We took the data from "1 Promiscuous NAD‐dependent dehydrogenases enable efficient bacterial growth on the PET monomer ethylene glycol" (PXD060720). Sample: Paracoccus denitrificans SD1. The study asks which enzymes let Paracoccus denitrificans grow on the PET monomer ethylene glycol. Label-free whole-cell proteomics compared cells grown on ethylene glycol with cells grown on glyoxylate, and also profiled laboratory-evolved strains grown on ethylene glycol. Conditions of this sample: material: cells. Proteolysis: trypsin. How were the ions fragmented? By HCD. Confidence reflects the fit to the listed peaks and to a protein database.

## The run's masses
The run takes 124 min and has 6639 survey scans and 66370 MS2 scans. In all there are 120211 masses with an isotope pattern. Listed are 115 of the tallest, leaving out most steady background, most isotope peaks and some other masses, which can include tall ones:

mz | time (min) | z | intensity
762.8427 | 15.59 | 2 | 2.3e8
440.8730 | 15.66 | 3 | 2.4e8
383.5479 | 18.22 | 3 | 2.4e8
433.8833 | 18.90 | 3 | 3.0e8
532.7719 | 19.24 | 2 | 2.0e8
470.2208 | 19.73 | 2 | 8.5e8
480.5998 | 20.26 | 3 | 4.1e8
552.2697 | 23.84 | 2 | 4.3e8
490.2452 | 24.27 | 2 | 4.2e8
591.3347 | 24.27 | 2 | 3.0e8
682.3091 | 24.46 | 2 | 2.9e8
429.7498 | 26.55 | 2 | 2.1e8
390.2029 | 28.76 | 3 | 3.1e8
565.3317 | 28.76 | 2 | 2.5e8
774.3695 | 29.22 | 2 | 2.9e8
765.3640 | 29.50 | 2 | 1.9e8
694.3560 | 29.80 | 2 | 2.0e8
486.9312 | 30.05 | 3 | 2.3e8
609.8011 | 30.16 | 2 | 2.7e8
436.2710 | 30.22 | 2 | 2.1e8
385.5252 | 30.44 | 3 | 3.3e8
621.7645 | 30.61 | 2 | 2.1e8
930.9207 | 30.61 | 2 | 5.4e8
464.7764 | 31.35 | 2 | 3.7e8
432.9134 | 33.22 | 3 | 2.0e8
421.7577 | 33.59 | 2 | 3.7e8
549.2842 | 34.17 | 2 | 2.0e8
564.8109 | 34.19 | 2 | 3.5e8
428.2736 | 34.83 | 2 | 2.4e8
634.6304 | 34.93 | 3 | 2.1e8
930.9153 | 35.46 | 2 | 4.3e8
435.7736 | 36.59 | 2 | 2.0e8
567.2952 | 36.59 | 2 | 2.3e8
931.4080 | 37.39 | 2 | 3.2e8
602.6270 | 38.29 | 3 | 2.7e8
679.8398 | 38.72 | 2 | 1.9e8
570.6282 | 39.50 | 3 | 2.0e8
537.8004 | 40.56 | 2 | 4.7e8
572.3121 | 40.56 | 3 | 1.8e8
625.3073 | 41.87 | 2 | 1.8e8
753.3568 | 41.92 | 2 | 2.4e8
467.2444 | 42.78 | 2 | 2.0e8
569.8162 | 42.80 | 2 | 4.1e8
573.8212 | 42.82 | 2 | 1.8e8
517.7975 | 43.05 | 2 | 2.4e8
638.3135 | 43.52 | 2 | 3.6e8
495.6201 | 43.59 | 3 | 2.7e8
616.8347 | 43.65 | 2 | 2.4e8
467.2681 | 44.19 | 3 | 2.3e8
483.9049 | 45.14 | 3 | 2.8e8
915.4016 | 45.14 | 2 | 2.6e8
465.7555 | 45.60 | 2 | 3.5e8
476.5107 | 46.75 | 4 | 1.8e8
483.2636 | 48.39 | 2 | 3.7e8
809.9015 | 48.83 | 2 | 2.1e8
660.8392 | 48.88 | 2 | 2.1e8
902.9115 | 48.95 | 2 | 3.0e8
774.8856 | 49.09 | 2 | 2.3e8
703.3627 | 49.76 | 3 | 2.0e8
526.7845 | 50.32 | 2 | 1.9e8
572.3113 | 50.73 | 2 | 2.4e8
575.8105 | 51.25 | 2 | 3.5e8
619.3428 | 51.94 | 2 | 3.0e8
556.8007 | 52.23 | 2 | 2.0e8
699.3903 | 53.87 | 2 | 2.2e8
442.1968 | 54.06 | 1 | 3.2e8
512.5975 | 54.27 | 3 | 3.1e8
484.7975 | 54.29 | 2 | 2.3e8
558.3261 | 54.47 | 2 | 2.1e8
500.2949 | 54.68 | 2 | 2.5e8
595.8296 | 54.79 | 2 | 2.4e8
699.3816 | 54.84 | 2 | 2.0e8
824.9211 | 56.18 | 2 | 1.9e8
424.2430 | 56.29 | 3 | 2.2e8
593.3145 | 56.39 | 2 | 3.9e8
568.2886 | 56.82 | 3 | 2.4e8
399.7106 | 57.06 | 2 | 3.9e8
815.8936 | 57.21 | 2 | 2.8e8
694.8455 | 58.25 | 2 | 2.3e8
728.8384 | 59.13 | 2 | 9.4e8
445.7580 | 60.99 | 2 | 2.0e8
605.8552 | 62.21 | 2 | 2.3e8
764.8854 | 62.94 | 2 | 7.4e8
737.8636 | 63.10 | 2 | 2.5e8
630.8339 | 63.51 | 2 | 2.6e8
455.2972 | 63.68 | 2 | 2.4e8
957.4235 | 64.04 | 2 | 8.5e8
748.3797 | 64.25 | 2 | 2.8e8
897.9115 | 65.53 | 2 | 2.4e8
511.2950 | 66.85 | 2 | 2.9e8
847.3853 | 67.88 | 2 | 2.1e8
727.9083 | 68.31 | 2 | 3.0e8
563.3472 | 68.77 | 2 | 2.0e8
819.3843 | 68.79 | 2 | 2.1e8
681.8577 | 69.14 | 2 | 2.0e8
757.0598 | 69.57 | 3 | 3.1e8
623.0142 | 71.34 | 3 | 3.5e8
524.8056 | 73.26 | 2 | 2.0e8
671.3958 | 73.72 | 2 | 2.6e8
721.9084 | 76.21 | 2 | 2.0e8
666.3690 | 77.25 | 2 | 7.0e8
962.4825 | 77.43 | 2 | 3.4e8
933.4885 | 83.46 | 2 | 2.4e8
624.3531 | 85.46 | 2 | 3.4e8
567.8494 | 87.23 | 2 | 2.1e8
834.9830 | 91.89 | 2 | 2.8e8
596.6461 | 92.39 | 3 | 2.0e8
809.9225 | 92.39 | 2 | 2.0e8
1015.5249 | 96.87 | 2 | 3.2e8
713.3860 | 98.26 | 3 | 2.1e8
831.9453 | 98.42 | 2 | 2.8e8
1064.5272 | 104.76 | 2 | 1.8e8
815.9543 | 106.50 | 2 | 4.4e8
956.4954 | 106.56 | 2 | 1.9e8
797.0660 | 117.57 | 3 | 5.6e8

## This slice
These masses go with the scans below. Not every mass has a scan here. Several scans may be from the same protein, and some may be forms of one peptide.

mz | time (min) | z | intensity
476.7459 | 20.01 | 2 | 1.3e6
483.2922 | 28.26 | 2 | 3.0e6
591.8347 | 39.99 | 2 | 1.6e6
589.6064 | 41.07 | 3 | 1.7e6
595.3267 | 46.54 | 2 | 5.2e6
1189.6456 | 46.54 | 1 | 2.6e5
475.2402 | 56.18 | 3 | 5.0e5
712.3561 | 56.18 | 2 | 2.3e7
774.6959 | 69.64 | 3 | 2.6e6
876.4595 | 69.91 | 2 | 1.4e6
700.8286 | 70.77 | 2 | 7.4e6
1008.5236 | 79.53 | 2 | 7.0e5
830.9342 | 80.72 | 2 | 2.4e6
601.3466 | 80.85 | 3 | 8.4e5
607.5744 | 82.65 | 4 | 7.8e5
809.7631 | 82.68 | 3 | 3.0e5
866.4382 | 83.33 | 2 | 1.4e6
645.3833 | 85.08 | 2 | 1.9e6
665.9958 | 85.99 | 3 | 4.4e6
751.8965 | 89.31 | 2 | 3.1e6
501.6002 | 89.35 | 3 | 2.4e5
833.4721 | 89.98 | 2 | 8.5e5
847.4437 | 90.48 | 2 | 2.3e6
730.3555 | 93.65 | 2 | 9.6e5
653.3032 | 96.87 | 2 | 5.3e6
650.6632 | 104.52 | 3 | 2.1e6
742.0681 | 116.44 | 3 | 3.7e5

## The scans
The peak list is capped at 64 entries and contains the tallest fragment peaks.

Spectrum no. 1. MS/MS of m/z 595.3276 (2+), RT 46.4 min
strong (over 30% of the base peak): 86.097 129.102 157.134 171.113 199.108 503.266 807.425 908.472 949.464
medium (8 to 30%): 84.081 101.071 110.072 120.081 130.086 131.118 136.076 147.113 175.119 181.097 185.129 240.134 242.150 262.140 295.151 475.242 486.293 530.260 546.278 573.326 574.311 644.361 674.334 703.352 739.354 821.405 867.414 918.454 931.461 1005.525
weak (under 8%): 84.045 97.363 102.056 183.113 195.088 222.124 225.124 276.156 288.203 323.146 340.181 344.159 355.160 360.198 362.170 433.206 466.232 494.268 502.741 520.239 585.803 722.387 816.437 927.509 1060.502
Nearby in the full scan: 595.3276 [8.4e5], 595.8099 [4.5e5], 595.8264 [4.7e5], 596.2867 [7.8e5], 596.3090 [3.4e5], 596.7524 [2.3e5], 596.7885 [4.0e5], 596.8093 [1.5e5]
Fragment annotation: y9++ (503.266), immonium L/I (86.097), y7 (807.425), a2 (157.134), y8 (908.472), y1-H2O (129.102), internal-PT (199.108), internal-PT-CO (171.113), y9 (1005.525), y6 (644.361), y4 (486.293), y5 (573.326), immonium K-NH3 (84.081), y1 (147.113), b2 (185.129), immonium Y (136.076), internal-PT-H2O (181.097), y1-NH3 (130.086), internal-PTY-H2O (344.159), immonium E-H2O (84.045), immonium E (102.056), y2 (276.156), internal-PTY (362.170), internal-PTYAS (520.239), internal-PTYA (433.206)
Call: ALPTYASPLEK, probability 0.99
Probable co-eluting peptide: LQQFQWNAR, 2+, precursor 595.81. Ions: y1 (175.119), b2 (242.150), y3 (360.198), y4 (546.278), y5 (674.334), y6 (821.405), y7 (949.464)

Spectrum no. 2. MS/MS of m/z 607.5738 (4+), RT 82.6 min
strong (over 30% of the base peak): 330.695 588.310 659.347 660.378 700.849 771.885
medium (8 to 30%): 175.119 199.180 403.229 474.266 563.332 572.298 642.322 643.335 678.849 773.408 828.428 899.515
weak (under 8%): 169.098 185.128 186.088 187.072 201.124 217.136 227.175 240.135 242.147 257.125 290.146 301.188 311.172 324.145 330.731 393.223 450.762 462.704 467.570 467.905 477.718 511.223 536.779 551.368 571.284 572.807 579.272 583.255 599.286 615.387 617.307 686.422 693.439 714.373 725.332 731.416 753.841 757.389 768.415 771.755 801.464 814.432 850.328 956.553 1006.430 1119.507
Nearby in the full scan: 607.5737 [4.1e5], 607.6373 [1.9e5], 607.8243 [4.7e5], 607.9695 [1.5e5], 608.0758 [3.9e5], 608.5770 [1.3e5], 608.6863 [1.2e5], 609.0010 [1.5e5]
Fragment annotation: b16++ (771.885), y6 (659.347), y5 (588.310), y1 (175.119), b13++ (643.335), internal-IL-CO (199.180), y3 (403.229), b17++ (828.428), y4 (474.266), b14++ (678.849), y6-NH3 (642.322), b7 (693.439), b15++ (714.373), y2 (290.146), internal-IL (227.175), internal-AP (169.098), y5-NH3 (571.284), internal-AI (185.128), b3 (240.135), internal-AN (186.088), internal-DA (187.072), b4 (311.172), internal-ANA (257.125), internal-PAILR (551.368)
Call: AAPAILRPHDGDAAADILANALDR, probability 0.99

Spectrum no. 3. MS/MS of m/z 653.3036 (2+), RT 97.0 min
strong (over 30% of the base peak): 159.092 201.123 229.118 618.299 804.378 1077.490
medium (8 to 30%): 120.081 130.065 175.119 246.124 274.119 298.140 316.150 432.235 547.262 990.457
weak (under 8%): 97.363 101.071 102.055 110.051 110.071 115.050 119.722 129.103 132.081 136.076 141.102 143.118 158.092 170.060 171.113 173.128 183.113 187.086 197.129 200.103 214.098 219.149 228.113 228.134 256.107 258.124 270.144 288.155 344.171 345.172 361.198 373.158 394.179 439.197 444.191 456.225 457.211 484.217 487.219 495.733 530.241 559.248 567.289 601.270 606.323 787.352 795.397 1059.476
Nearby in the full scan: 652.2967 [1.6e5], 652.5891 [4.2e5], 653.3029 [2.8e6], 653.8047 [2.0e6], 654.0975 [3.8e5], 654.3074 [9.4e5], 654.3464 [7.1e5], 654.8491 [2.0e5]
Fragment annotation: y6 (804.378), a2 (201.123), immonium W (159.092), y5 (618.299), b2 (229.118), y8 (1077.490), y3 (432.235), y7 (990.457), internal-SW-CO (246.124), y4 (547.262), internal-SW (274.119), b3 (316.150), y1 (175.119), b3-H2O (298.140), b4-H2O (484.217), y2 (361.198), internal-SW-H2O (256.107), y2-NH3 (344.171), y8-H2O (1059.476), y7-NH3++ (487.219), y6-NH3 (787.352), y7++ (495.733), a3 (288.155), y5-NH3 (601.270), y4-NH3 (530.241), internal-WA (258.124), y1-NH3 (158.092), internal-WADA (444.191), y6-NH3++ (394.179)
Call: DLSWWADAWR, probability 0.99

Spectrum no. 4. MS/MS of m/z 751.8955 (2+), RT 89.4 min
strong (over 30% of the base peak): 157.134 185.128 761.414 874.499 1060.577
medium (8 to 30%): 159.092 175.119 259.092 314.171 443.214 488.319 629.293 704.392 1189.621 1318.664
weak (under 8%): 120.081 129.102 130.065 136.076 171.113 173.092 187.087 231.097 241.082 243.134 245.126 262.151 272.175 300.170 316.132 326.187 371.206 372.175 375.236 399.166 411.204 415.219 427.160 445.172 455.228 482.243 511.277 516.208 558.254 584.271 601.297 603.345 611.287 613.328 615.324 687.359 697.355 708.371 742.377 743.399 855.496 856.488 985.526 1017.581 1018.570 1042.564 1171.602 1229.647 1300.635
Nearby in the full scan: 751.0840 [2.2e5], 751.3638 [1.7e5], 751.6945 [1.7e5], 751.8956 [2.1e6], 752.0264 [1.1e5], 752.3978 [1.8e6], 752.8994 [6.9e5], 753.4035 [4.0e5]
Fragment annotation: y7 (761.414), y8 (874.499), y9 (1060.577), b2 (185.128), a2 (157.134), y10 (1189.621), b3 (314.171), b4 (443.214), internal-EE (259.092), y4 (488.319), immonium W (159.092), y11 (1318.664), b5 (629.293), y6 (704.392), y1 (175.119), a5 (601.297), internal-EEW (445.172), internal-LE (243.134), y2 (262.151), y5 (603.345), internal-EEW-H2O (427.160), y7-H2O (743.399), y3 (375.236), b6 (742.377), internal-LEE (372.175), y8-H2O (856.488), internal-EE-H2O (241.082), internal-WL-CO (272.175), internal-LEEW (558.254), internal-EW (316.132), internal-EE-CO (231.097), y10-H2O (1171.602), internal-WL (300.170), internal-LG (171.113), y2-NH3 (245.126), y9-H2O (1042.564), a4 (415.219), b5-H2O (611.287)
Call: ALEEWLGTDLLSR, probability 0.99

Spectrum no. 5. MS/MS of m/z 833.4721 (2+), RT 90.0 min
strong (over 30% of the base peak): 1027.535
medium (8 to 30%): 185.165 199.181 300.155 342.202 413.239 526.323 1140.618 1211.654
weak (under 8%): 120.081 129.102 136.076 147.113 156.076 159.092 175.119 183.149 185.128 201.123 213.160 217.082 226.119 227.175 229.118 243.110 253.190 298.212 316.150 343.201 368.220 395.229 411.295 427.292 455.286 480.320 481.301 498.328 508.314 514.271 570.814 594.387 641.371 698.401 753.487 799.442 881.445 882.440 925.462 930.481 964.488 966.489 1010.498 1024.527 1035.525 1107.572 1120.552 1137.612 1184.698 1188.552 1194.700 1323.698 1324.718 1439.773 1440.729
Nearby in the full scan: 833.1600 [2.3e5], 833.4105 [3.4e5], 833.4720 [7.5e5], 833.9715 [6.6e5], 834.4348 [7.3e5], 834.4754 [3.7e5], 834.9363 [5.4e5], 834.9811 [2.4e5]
Fragment annotation: y10 (1027.535), internal-IDLA (413.239), b3 (342.202), b5 (526.323), y11 (1140.618), internal-DLA (300.155), y12 (1211.654), a2 (199.181), b2 (227.175), internal-LAL (298.212), internal-ID (229.118), y7 (698.401), a5 (498.328), y8 (799.442), b4 (455.286), y1 (175.119), y10++ (514.271), y14 (1439.773), internal-ID-CO (201.123), a4 (427.292), internal-LA (185.128), y9 (930.481), y6 (641.371), y11++ (570.814), b5-H2O (508.314)
Call: LIDLALPMTGPGQALR, probability 0.99

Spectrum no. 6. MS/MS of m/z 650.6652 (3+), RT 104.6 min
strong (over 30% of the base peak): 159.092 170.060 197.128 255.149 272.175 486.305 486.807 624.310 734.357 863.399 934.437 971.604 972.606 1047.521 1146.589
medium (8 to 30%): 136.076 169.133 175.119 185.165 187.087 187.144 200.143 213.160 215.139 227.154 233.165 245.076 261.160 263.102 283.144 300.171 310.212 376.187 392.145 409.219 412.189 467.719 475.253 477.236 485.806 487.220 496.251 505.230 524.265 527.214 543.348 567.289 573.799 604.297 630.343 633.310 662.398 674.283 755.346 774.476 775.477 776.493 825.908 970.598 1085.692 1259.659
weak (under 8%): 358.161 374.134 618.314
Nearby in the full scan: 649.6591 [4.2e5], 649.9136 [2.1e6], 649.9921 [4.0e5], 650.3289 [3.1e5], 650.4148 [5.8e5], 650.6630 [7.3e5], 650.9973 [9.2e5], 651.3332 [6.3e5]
Fragment annotation: y9 (1047.521), a2 (272.175), y8 (934.437), immonium W (159.092), y10 (1146.589), y7 (863.399), y6 (734.357), internal-EDF (392.145), y4 (496.251), b2 (300.171), y5 (633.310), y9++ (524.265), internal-DFL (376.187), internal-LEDF (505.230), internal-ED (245.076), y10++ (573.799), y11++ (630.343), y8++ (467.719), internal-DF (263.102), y14++ (825.908), internal-LV (213.160), y1 (175.119), internal-LV-CO (185.165), internal-FL-CO (233.165), internal-FL (261.160), y3 (409.219), internal-DFLV (475.253), internal-LED (358.161), internal-EDF-H2O (374.134)
Call: WLEDFLVLAETHSFSR, probability 0.99

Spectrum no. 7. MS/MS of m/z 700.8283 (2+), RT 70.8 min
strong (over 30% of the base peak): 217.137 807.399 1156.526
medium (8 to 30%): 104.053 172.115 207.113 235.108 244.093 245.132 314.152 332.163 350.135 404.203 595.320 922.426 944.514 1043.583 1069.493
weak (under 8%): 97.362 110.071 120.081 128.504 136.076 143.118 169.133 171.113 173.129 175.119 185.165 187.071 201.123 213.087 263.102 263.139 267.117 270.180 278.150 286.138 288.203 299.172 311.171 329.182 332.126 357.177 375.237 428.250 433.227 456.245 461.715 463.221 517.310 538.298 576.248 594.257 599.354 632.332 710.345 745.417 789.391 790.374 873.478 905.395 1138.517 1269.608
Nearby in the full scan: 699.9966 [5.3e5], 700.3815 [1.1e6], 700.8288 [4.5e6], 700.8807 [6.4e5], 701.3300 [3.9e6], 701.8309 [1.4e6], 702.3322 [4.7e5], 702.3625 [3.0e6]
Fragment annotation: y7 (807.399), a2 (217.137), y10 (1156.526), b2 (245.132), y5 (595.320), y8 (922.426), immonium M (104.053), y9 (1069.493), internal-SF-CO (207.113), b3 (332.163), internal-SFD (350.135), y7++ (404.203), internal-SF (235.108), b3-H2O (314.152), y1 (175.119), immonium F (120.081), internal-LS (201.123), y6 (710.345), y11 (1269.608), y3 (375.237), immonium Y (136.076), internal-FD (263.102), y8++ (461.715), internal-LSFD (463.221), y2 (288.203), b5 (594.257), internal-LS-CO (173.129), y7-NH3 (790.374), y10-H2O (1138.517), b5-H2O (576.248), y4 (538.298), y7-H2O (789.391), internal-SFD-H2O (332.126), internal-DP (213.087), y8-NH3 (905.395)
Call: MLSFDPDGYSLR, probability 0.99
Probable co-eluting peptide: ADGIVAQIDQTLR, 2+, precursor 700.38. Ions: b2 (187.071), b3 (244.093), b4 (357.177), b5 (456.245), y4 (517.310), y5 (632.332), y6 (745.417), y7 (873.478), y8 (944.514), y9 (1043.583)

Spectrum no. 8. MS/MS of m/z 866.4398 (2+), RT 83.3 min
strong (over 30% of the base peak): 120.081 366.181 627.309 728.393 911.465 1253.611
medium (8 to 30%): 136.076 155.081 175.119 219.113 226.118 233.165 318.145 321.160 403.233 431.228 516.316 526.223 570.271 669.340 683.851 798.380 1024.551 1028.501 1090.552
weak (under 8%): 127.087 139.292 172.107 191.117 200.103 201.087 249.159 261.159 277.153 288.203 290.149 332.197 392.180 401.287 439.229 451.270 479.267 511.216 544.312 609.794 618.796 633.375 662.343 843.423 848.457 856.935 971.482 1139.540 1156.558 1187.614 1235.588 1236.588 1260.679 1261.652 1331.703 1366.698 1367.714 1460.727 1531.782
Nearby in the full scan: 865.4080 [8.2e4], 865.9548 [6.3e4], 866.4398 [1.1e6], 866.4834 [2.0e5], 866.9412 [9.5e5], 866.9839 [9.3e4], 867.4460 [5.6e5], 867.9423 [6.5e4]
Fragment annotation: y11 (1253.611), b3 (366.181), y11++ (627.309), y6 (728.393), immonium F (120.081), b2 (219.113), y9 (1028.501), y4 (516.316), y1 (175.119), internal-PQGQD (526.223), internal-PQ (226.118), y12++ (683.851), internal-FL-CO (233.165), y10-NH3++ (570.271), y7 (843.423), y3 (401.287), a4 (451.270), y11-NH3++ (618.796), a2 (191.117), y10 (1156.558), internal-AFL (332.197), y8 (971.482), b4 (479.267), y11-NH3 (1236.588), internal-FL (261.159), y12 (1366.698), y2 (288.203), y10-NH3 (1139.540)
Call: FAFLPQGQDPDDLIR, probability 0.99

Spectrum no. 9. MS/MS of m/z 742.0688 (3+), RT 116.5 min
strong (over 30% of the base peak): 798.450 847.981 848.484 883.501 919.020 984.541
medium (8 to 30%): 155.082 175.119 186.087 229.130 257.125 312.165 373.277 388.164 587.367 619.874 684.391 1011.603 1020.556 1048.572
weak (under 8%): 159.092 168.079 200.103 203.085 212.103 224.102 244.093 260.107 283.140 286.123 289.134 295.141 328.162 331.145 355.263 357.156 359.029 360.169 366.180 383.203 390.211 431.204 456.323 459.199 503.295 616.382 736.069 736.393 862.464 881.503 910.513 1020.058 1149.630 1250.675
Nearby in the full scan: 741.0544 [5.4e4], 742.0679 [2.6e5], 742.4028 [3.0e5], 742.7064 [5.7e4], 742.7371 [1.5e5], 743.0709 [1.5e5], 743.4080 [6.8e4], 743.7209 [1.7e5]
Fragment annotation: y16++ (919.020), y15++ (883.501), y17++ (984.541), y14++ M+1 (848.484), y13++ (798.450), y14++ (847.981), b3 (186.087), y3-NH3++ (229.130), b4 (257.125), y4 (587.367), y19++ (1048.572), y11++ (684.391), y1 (175.119), y10++ (619.874), y8 (1011.603), y18++ M+1 (1020.556), b5 (388.164), y18++ (1020.058), a6 (431.204), internal-AGAM (331.145), prec-H2O+++ (736.069), y16-NH3++ (910.513), b6 (459.199), a5 (360.169), prec-NH3+++ (736.393), internal-GAM (260.107), immonium W (159.092), internal-AM (203.085), internal-AGA (200.103), b3-H2O (168.079)
Call: GAGAMAAVLDEARPLVDLLWR, probability 0.99

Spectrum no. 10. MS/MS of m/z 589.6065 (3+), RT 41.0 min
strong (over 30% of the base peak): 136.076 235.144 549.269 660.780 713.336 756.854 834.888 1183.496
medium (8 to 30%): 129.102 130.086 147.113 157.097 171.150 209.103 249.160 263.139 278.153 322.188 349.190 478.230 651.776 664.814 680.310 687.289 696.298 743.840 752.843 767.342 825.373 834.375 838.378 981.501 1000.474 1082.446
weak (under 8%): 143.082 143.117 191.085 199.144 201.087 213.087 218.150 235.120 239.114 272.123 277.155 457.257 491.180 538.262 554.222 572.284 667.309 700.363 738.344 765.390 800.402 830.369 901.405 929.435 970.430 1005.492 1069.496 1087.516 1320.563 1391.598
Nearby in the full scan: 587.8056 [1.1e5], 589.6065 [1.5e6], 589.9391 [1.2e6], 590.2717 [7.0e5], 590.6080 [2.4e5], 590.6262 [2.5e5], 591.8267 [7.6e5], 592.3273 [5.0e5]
Fragment annotation: immonium Y (136.076), a2 (235.144), y12++ (660.780), y5 (549.269), y11 (1183.496), y1 (147.113), y14++ (752.843), b2 (263.139), y15++ (834.375), y7 (767.342), y12-H2O++ (651.776), y13++ (696.298), y1-H2O (129.102), y6 (680.310), y3 (349.190), internal-IAH (322.188), y10 (1082.446), y2 (278.153), y14-H2O++ (743.840), y13-H2O++ (687.289), internal-AH (209.103), y1-NH3 (130.086), y4 (478.230), internal-YI-CO (249.160), y15-H2O++ (825.373), b9 (1000.474), y8 (838.378), internal-EA (201.087), internal-AEA (272.123), b8 (929.435), internal-HT (239.114), b10-H2O (1069.496), internal-YI (277.155), y13 (1391.598), y12 (1320.563)
Call: VYIAHTDEASMAEAMK, probability 0.99

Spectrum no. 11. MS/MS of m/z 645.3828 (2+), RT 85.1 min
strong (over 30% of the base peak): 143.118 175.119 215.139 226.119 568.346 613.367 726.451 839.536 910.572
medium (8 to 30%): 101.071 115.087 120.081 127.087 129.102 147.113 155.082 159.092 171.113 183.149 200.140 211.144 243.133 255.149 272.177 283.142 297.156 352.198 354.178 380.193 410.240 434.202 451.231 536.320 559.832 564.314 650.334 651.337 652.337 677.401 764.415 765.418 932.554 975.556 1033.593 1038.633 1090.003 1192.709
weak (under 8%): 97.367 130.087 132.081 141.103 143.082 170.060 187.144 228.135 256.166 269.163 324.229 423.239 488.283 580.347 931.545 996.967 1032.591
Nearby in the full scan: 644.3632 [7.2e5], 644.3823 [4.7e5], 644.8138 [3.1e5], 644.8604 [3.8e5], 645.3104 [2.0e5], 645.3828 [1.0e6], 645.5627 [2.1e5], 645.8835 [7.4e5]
Fragment annotation: y5 (613.367), y8 (910.572), y7 (839.536), y6 (726.451), y10++ (568.346), y1 (175.119), internal-PQ (226.119), internal-LP (211.144), b5 (451.231), b2 (155.082), b6 (564.314), b4 (380.193), y11 (1192.709), internal-PQA (297.156), internal-LP-CO (183.149), y9 (1038.633), b7 (677.401), immonium Q (101.071), y10-NH3++ (559.832), internal-GPQ (283.142), b5-NH3 (434.202), internal-GPQA (354.178), a4 (352.198), a2 (127.087), a6 (536.320), internal-PQAL (410.240), internal-LLP (324.229)
Call: PGPQALLPILDR, probability 0.99

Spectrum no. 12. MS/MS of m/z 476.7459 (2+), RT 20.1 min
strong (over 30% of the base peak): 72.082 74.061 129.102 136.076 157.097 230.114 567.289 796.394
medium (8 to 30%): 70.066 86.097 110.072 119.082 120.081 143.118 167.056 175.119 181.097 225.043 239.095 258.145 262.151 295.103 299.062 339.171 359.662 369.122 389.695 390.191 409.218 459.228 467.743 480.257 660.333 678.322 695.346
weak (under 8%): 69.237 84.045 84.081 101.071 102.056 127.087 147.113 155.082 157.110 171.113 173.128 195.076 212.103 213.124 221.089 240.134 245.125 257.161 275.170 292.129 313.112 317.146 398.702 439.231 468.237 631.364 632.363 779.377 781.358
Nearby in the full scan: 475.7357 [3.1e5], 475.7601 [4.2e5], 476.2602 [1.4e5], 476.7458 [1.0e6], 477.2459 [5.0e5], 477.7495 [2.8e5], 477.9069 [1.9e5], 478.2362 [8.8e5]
Fragment annotation: a2 (129.102), y5 (567.289), immonium V (72.082), b2 (157.097), y7 (796.394), immonium T (74.061), internal-TQ (230.114), y6 (695.346), y4 (480.257), y1 (175.119), y7-H2O++ (389.695), y3 (409.218), y7-NH3++ (390.191), immonium F (120.081), y6-NH3 (678.322), y6-H2O++ (339.171), b3 (258.145), prec-H2O++ (467.743), y2 (262.151), immonium Q-NH3 (84.045), prec-NH3++ (468.237), immonium Q (101.071), internal-TQ-H2O (212.103), b3-H2O (240.134), y7++ (398.702), y8-H2O++ (439.231), y2-NH3 (245.125), internal-TQS (317.146), y1-H2O (157.110)
Call: GVTQSAFSR, probability 0.99

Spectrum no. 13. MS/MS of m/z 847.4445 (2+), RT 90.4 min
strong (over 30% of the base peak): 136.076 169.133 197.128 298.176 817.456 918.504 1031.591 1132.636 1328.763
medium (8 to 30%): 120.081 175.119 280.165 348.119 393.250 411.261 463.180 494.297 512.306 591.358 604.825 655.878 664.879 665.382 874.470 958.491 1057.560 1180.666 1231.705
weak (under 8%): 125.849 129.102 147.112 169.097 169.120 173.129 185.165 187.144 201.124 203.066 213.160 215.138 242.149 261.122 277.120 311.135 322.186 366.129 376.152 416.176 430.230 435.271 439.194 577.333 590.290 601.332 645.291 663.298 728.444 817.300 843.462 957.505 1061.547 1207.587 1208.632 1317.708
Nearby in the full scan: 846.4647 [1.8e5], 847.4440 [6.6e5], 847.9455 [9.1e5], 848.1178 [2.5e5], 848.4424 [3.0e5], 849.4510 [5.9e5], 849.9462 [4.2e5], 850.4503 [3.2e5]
Fragment annotation: y7 (817.456), immonium Y (136.076), y8 (918.504), y10 (1132.636), internal-PV-CO (169.133), y12 (1328.763), y9 (1031.591), internal-PVT (298.176), internal-PV (197.128), immonium F (120.081), internal-PVT-H2O (280.165), y1 (175.119), y12++ M+1 (665.382), b3-H2O (348.119), y11 (1231.705), y12-H2O++ (655.878), internal-PVTLT (512.306), y12++ (664.879), b4 (463.180), internal-PVTL (411.261), y5 (591.358), b3 (366.129), y3 (435.271), internal-VT (201.124), internal-TL (215.138), internal-YP (261.122), y2 (322.186), internal-VL (213.160), internal-VT-CO (173.129), internal-VL-CO (185.165), internal-TL-CO (187.144), b6 (663.298), b2 (203.066), b6-H2O (645.291)
Call: DSYPVTLTPEGVLFR, probability 0.99
Probable co-eluting peptide: EGAASPVLAAGNSVFLVNDQAQLIR, 3+, precursor 847.45. Ions: b5 (416.176), y6 (728.444), y7 (843.462), y8 (957.505)

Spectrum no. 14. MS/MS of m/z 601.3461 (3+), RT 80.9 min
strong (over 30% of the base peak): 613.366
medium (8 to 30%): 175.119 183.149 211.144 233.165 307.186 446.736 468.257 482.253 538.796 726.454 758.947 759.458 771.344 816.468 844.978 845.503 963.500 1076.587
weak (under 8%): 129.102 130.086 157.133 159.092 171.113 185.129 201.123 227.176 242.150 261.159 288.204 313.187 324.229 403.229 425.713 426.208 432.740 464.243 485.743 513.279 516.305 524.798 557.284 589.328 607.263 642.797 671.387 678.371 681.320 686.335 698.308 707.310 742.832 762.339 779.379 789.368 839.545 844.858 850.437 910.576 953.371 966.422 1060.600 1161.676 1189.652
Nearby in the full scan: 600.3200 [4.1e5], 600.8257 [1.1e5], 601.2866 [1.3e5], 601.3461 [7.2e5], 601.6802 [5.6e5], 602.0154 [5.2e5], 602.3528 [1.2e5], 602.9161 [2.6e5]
Against scan 11, this peptide measures about 512.27 Da heavier. The peaks in common include scan 11's y1, y5, y6, y7 and y8. Shifted by that mass: that scan's b5 to 963.500 (b10 here), b6 to 1076.587 (b11 here).
Fragment annotation: y5 (613.366), b10++ (482.253), y1 (175.119), b11 (1076.587), b10 (963.500), y5++ (307.186), b9++ (446.736), y16++ (844.978), y6 (726.454), y14++ (758.947), b11++ (538.796), y15++ (816.468), internal-LP-CO (183.149), internal-LP (211.144), b2 (171.113), y7 (839.545), y8 (910.576), y3 (403.229), internal-AL-CO (157.133), b5 (513.279), internal-AL (185.129), internal-QAL (313.187), internal-LL (227.176), internal-LLP (324.229)
Call: LGDARPGPQALLPILDR, probability 0.99

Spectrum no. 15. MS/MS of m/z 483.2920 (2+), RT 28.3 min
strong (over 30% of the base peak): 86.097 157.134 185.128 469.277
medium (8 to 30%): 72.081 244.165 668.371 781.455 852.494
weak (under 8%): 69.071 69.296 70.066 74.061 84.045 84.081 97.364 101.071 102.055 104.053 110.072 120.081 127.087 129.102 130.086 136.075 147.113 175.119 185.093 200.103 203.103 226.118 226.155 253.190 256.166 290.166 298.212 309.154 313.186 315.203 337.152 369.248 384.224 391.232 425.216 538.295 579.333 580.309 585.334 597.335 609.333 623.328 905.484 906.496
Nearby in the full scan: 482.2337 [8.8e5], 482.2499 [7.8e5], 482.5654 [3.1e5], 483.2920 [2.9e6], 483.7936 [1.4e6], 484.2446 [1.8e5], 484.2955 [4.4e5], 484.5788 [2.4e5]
Fragment annotation: immonium L/I (86.097), b2 (185.128), y5 (469.277), a2 (157.134), y8 (781.455), y7 (668.371), y9 (852.494), y2 (244.165), b3 (298.212), immonium P (70.066), immonium Q (101.071), y6-NH3 (580.309), y6 (597.335), internal-LAQ (313.186), y1-H2O (129.102), internal-AQ (200.103), immonium Q-NH3 (84.045), internal-QP (226.118), immonium K-NH3 (84.081), y1 (147.113), internal-ALAQ (384.224), y2-H2O (226.155), internal-ALA (256.166), b4 (369.248), y3 (315.203), y1-NH3 (130.086), y8++ (391.232)
Call: IALAQPGAPK, probability 0.99

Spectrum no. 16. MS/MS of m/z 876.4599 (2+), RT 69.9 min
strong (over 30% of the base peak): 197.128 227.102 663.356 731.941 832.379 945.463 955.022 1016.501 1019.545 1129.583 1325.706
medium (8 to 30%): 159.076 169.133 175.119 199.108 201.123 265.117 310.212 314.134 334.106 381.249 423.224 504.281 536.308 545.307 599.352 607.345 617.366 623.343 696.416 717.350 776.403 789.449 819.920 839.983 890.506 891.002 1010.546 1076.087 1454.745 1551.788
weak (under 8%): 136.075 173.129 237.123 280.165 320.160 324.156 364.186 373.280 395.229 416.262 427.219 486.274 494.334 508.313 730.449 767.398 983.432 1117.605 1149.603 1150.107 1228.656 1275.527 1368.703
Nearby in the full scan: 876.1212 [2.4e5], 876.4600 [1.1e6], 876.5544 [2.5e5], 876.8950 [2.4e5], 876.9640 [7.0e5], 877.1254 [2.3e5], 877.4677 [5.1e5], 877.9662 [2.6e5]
Fragment annotation: y13 (1325.706), y10 (1016.501), y13++ (663.356), internal-PE (227.102), y11 (1129.583), y9 (945.463), y8 (832.379), internal-PV (197.128), y7 (717.350), y15++ (776.403), internal-PE-CO (199.108), internal-PEPV (423.224), y1 (175.119), internal-PVI (310.212), internal-PV-CO (169.133), internal-SPE (314.134), y16++ (819.920), internal-PVIA (381.249), internal-PEPVI (536.308), y5 (545.307), y15 (1551.788), b6 (623.343), y14 (1454.745), internal-PEPVIA (607.345), b2 (201.123), b8-H2O (789.449), b4 (427.219), y12 (1228.656), internal-PEP (324.156), a2 (173.129), b3-H2O (280.165), internal-PVIAL (494.334), y15-H2O++ (767.398), y4 (416.262)
Call: ISPEPVIALDGDEAGLR, probability 0.99

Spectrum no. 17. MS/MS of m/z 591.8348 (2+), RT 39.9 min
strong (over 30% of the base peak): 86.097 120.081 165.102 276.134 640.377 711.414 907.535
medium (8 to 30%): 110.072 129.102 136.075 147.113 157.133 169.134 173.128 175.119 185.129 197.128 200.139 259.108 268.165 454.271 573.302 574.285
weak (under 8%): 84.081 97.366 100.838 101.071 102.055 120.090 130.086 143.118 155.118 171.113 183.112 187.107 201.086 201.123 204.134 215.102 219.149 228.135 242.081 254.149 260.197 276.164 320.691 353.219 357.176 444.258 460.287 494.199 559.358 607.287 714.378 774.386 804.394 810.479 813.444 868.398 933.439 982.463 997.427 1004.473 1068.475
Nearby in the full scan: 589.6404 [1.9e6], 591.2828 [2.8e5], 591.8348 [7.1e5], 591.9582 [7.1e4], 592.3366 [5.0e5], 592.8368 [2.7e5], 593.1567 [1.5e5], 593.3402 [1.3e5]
Fragment annotation: y9 (907.535), immonium F (120.081), y6 (640.377), y7 (711.414), b2 (276.134), internal-PV-CO (169.134), internal-PV (197.128), internal-PVA (268.165), y9++ (454.271), b2-NH3 (259.108), y1 (175.119), y8 (810.479), y6++ (320.691), internal-VA (171.113), internal-VA-CO (143.118), y2 (276.164), y4 (444.258), immonium Q (101.071)
Call: FQPVAPVAPTR, probability 0.99

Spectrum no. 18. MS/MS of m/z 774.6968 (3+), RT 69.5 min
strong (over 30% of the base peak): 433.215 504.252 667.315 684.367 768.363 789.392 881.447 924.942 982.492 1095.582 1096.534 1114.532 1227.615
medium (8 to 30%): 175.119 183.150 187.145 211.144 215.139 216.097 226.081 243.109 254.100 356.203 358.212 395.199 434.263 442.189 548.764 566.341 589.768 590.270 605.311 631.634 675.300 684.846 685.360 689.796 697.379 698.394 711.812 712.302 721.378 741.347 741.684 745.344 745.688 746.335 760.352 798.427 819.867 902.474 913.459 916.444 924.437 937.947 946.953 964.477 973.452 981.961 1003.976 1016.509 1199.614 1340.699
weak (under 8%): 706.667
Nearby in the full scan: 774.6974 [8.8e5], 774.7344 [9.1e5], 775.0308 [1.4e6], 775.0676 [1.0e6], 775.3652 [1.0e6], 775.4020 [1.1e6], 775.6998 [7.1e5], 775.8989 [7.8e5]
Fragment annotation: -
Call: no reliable match

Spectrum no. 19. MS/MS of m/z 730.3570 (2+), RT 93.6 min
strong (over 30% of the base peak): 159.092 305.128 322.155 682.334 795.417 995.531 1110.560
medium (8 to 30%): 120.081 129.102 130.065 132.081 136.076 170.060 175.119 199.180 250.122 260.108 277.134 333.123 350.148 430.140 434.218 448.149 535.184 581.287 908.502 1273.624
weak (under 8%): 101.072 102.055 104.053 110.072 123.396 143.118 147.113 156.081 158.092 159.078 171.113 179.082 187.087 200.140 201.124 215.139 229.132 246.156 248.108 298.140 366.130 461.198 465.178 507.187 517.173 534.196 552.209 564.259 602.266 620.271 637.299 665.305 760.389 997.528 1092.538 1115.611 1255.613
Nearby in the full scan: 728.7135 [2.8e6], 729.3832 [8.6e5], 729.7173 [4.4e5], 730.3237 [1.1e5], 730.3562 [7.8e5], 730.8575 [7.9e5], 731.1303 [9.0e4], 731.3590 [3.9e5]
Fragment annotation: y10 (1110.560), immonium W (159.092), y7 (795.417), a2 (322.155), y6 (682.334), y9 (995.531), y11 (1273.624), y5 (581.287), y8 (908.502), y1 (175.119), immonium F (120.081), y4 (434.218), immonium Y (136.076), b2 (350.148), internal-GMA (260.108), internal-LT (215.139), internal-SL (201.124), internal-YDS (366.130), immonium M (104.053), y2 (246.156), b3 (465.178), y11-H2O (1255.613), b4-H2O (534.196), y2-NH3 (229.132), y5-NH3 (564.259), y1-NH3 (158.092), b4 (552.209)
Call: WYDSLLTFGMAR, probability 0.99

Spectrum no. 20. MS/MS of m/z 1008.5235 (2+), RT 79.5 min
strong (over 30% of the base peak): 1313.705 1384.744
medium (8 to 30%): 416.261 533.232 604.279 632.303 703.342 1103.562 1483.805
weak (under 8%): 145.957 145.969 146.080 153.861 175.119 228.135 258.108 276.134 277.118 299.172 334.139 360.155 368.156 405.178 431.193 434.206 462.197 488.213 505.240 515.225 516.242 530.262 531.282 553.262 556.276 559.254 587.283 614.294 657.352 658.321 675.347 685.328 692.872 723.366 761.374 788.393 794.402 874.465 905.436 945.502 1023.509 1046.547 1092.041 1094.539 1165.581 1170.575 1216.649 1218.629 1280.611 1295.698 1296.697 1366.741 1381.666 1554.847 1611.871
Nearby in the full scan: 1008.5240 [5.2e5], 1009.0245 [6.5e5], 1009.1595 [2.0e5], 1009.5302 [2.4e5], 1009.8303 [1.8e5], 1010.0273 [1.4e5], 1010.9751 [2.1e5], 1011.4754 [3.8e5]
Fragment annotation: y12 (1313.705), y13 (1384.744), b6 (533.232), y14 (1483.805), b7 (632.303), b8 (703.342), y3 (416.261), y10 (1103.562), y6 (761.374), y16 (1611.871), y1 (175.119), b5 (462.197), b8-H2O (685.328), b6-H2O (515.225), y7 (874.465), a6 (505.240), y9 (1046.547), b4 (405.178), y12++ (657.352), y8 (945.502), y11 (1216.649), a8 (675.347), b3 (276.134), y12-NH3 (1296.697), y4 (531.282), y12-H2O (1295.698), y15 (1554.847), internal-GFE (334.139), b7-H2O (614.294), internal-GAV (228.135), y13++ (692.872), internal-GAVA (299.172), y13-H2O (1366.741), internal-FE (277.118), internal-EGA (258.108), a5 (434.206)
Call: AGFEGAVAPLGTAITEDQLR, probability 0.99

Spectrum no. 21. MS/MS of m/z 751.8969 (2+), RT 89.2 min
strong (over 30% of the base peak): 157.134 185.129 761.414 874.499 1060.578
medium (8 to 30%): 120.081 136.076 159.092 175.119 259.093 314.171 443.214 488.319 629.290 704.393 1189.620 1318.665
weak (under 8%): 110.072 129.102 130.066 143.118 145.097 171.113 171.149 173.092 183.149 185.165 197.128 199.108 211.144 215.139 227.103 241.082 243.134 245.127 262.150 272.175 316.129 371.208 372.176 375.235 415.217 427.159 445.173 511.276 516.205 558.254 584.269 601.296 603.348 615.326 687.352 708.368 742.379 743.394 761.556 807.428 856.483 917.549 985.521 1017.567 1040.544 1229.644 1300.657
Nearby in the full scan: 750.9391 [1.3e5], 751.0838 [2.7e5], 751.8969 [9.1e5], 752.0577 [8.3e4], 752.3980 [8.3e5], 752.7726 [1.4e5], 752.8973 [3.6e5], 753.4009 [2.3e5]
The same precursor as scan 4 and at about the same time. The peaks in common include scan 4's y4, y5, y6, y7, y8, y9, y10 and y11.
Fragment annotation: y7 (761.414), y8 (874.499), y9 (1060.578), b2 (185.129), a2 (157.134), y10 (1189.620), y1 (175.119), internal-EE (259.093), y4 (488.319), b3 (314.171), b5 (629.290), immonium W (159.092), b4 (443.214), y6 (704.393), y11 (1318.665), a5 (601.296), internal-EEW (445.173), y5 (603.348), b6 (742.379), internal-EEW-H2O (427.159), y2 (262.150), internal-LE (243.134), internal-LG (171.113), internal-EE-H2O (241.082), y8-H2O (856.483), internal-EW (316.129), internal-LG-CO (143.118), internal-LEE (372.176), y3 (375.235), y2-NH3 (245.127), internal-LEEW (558.254), internal-LE-CO (215.139), a4 (415.217), y11-H2O (1300.657)
Call: ALEEWLGTDLLSR, probability 0.99

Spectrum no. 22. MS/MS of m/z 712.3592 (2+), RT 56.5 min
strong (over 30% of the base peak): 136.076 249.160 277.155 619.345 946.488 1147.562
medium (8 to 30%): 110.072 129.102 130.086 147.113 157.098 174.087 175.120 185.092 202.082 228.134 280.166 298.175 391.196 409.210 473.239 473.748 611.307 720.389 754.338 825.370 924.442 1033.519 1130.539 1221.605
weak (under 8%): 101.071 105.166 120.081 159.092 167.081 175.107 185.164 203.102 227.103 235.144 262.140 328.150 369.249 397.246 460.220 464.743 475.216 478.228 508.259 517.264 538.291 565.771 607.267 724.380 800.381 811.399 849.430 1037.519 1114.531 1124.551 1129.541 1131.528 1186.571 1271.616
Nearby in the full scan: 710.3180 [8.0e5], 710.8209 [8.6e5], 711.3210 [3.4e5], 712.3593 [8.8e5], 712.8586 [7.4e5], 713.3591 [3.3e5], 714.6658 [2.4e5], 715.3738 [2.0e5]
Fragment annotation: immonium Y (136.076), a2 (249.160), y8 (946.488), b2 (277.155), y5 (619.345), y10 (1147.562), y9 (1033.519), b3 (391.196), y8++ (473.748), y6 (720.389), internal-NS (202.082), y1-H2O (129.102), y3 (409.210), y10-NH3 (1130.539), internal-SP (185.092), internal-NS-CO (174.087), y1 (147.113), internal-SP-CO (157.098), y1-NH3 (130.086), internal-PLFD (473.239), internal-LN (228.134), immonium F (120.081), y2 (262.140), y10-NH3++ (565.771), y7 (849.430), internal-PET (328.150), y9++ (517.264), internal-SP-H2O (167.081), b4 (478.228), internal-PE (227.103), b4-H2O (460.220), y9-H2O++ (508.259), internal-PETPL (538.291), y8-H2O++ (464.743)
Call: YLNSPETPLFDK, probability 0.99
Probable co-eluting peptide: TTPSIVAFTDSER, 2+, precursor 712.36. Ions: y1 (175.120), b2 (203.102), y5 (607.267), y6 (754.338), y7 (825.370), y8 (924.442), y9 (1037.519), y10 (1124.551), y11 (1221.605)

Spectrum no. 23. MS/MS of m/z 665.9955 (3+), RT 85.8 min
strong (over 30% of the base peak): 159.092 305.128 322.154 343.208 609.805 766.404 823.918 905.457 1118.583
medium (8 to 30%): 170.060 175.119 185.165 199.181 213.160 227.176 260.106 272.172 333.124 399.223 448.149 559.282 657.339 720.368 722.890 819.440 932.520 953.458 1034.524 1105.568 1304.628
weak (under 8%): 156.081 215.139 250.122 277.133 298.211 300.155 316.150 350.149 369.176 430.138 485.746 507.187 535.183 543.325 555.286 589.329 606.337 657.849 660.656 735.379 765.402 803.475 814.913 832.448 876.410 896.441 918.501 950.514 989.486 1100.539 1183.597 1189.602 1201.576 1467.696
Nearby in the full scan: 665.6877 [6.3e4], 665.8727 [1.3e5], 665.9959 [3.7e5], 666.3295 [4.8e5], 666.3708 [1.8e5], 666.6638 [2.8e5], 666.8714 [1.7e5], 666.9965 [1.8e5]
Fragment annotation: y15++ (823.918), y16++ (905.457), y3 (343.208), immonium W (159.092), y14++ (766.404), a2 (322.154), y11++ (609.805), internal-LL (227.176), y1 (175.119), y13++ (722.890), y10++ (559.282), internal-LL-CO (199.181), y12-H2O++ (657.339), y2 (272.172), internal-GMA (260.106), y9-NH3 (953.458), y15-H2O++ (814.913), y9++ (485.746), y8-NH3 (896.441), y5 (555.286), y11-NH3 (1201.576), y7-NH3 (765.402), y10-NH3 (1100.539), internal-DSL (316.150), b2 (350.149), internal-LT (215.139)
Call: WYDSLLTFGMARPDAPR, probability 0.99
Probable co-eluting peptide: VIGEIVMETLAR, 2+, precursor 665.87. Ions: b2 (213.160), b4 (399.223), y5 (589.329), y6 (720.368), y7 (819.440), y8 (932.520), y10 (1118.583)

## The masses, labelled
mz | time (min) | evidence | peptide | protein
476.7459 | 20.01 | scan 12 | GVTQSAFSR | Transcriptional regulator, LysR family (A1B0K7)
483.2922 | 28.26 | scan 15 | IALAQPGAPK | Transcriptional regulator, LysR family (A1B0K7)
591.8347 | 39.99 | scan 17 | FQPVAPVAPTR | dnaG
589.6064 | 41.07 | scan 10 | VYIAHTDEASMAEAMK | Transcriptional regulator, LysR family (A1B0K7)
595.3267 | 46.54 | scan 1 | ALPTYASPLEK | Binding-protein-dependent transport systems inner membrane component (A1B3Z7)
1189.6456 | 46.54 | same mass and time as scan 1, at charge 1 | ALPTYASPLEK | Binding-protein-dependent transport systems inner membrane component (A1B3Z7)
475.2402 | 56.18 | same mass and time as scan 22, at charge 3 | YLNSPETPLFDK | dnaG
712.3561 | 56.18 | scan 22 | YLNSPETPLFDK | dnaG
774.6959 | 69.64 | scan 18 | no label | -
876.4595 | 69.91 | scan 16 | ISPEPVIALDGDEAGLR | dnaG
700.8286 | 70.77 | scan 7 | MLSFDPDGYSLR | Binding-protein-dependent transport systems inner membrane component (A1B3Z7)
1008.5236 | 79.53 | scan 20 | AGFEGAVAPLGTAITEDQLR | dnaG
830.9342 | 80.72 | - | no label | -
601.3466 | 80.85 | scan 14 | LGDARPGPQALLPILDR | FAD assembly factor SdhE (A1B0K4)
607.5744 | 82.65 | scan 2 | AAPAILRPHDGDAAADILANALDR | dnaG
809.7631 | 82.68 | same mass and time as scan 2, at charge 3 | AAPAILRPHDGDAAADILANALDR | dnaG
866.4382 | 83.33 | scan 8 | FAFLPQGQDPDDLIR | dnaG
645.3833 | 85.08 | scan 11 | PGPQALLPILDR | FAD assembly factor SdhE (A1B0K4)
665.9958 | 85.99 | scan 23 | WYDSLLTFGMARPDAPR | Binding-protein-dependent transport systems inner membrane component (A1B3Z7)
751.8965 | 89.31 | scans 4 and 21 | ALEEWLGTDLLSR | Transcriptional regulator, LysR family (A1B0K7)
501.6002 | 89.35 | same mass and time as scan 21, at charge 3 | ALEEWLGTDLLSR | Transcriptional regulator, LysR family (A1B0K7)
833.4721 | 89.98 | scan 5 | LIDLALPMTGPGQALR | dnaG
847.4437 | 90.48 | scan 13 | DSYPVTLTPEGVLFR | Transcriptional regulator, LysR family (A1B0K7)
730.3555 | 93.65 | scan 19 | WYDSLLTFGMAR | Binding-protein-dependent transport systems inner membrane component (A1B3Z7)
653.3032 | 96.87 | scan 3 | DLSWWADAWR | Binding-protein-dependent transport systems inner membrane component (A1B3Z7)
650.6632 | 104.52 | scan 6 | WLEDFLVLAETHSFSR | Transcriptional regulator, LysR family (A1B0K7)
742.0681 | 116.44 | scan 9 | GAGAMAAVLDEARPLVDLLWR | dnaG

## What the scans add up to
- Scans 1, 3, 7, 19 and 23: 5 peptides of Binding-protein-dependent transport systems inner membrane component (Pden_2149, A1B3Z7). These scans cover residues 2-12 and 53-91 of its 317 residues.
- Scans 2, 5, 8, 9, 16, 17, 20 and 22: 8 peptides of DNA primase (dnaG, A1B9E5). These scans cover residues 233-244, 279-298, 303-319, 324-354, 357-377, 456-466 and 547-570 of its 646 residues.
- Scans 4, 6, 10, 12, 13, 15 and 21: 6 peptides of Transcriptional regulator, LysR family (Pden_0940, A1B0K7). These scans cover residues 5-20, 26-34, 38-65 and 205-230 of its 298 residues.
- Scans 11 and 14: 2 peptides of FAD assembly factor SdhE (Pden_0937, A1B0K4). These scans cover residues 53-69 of its 81 residues.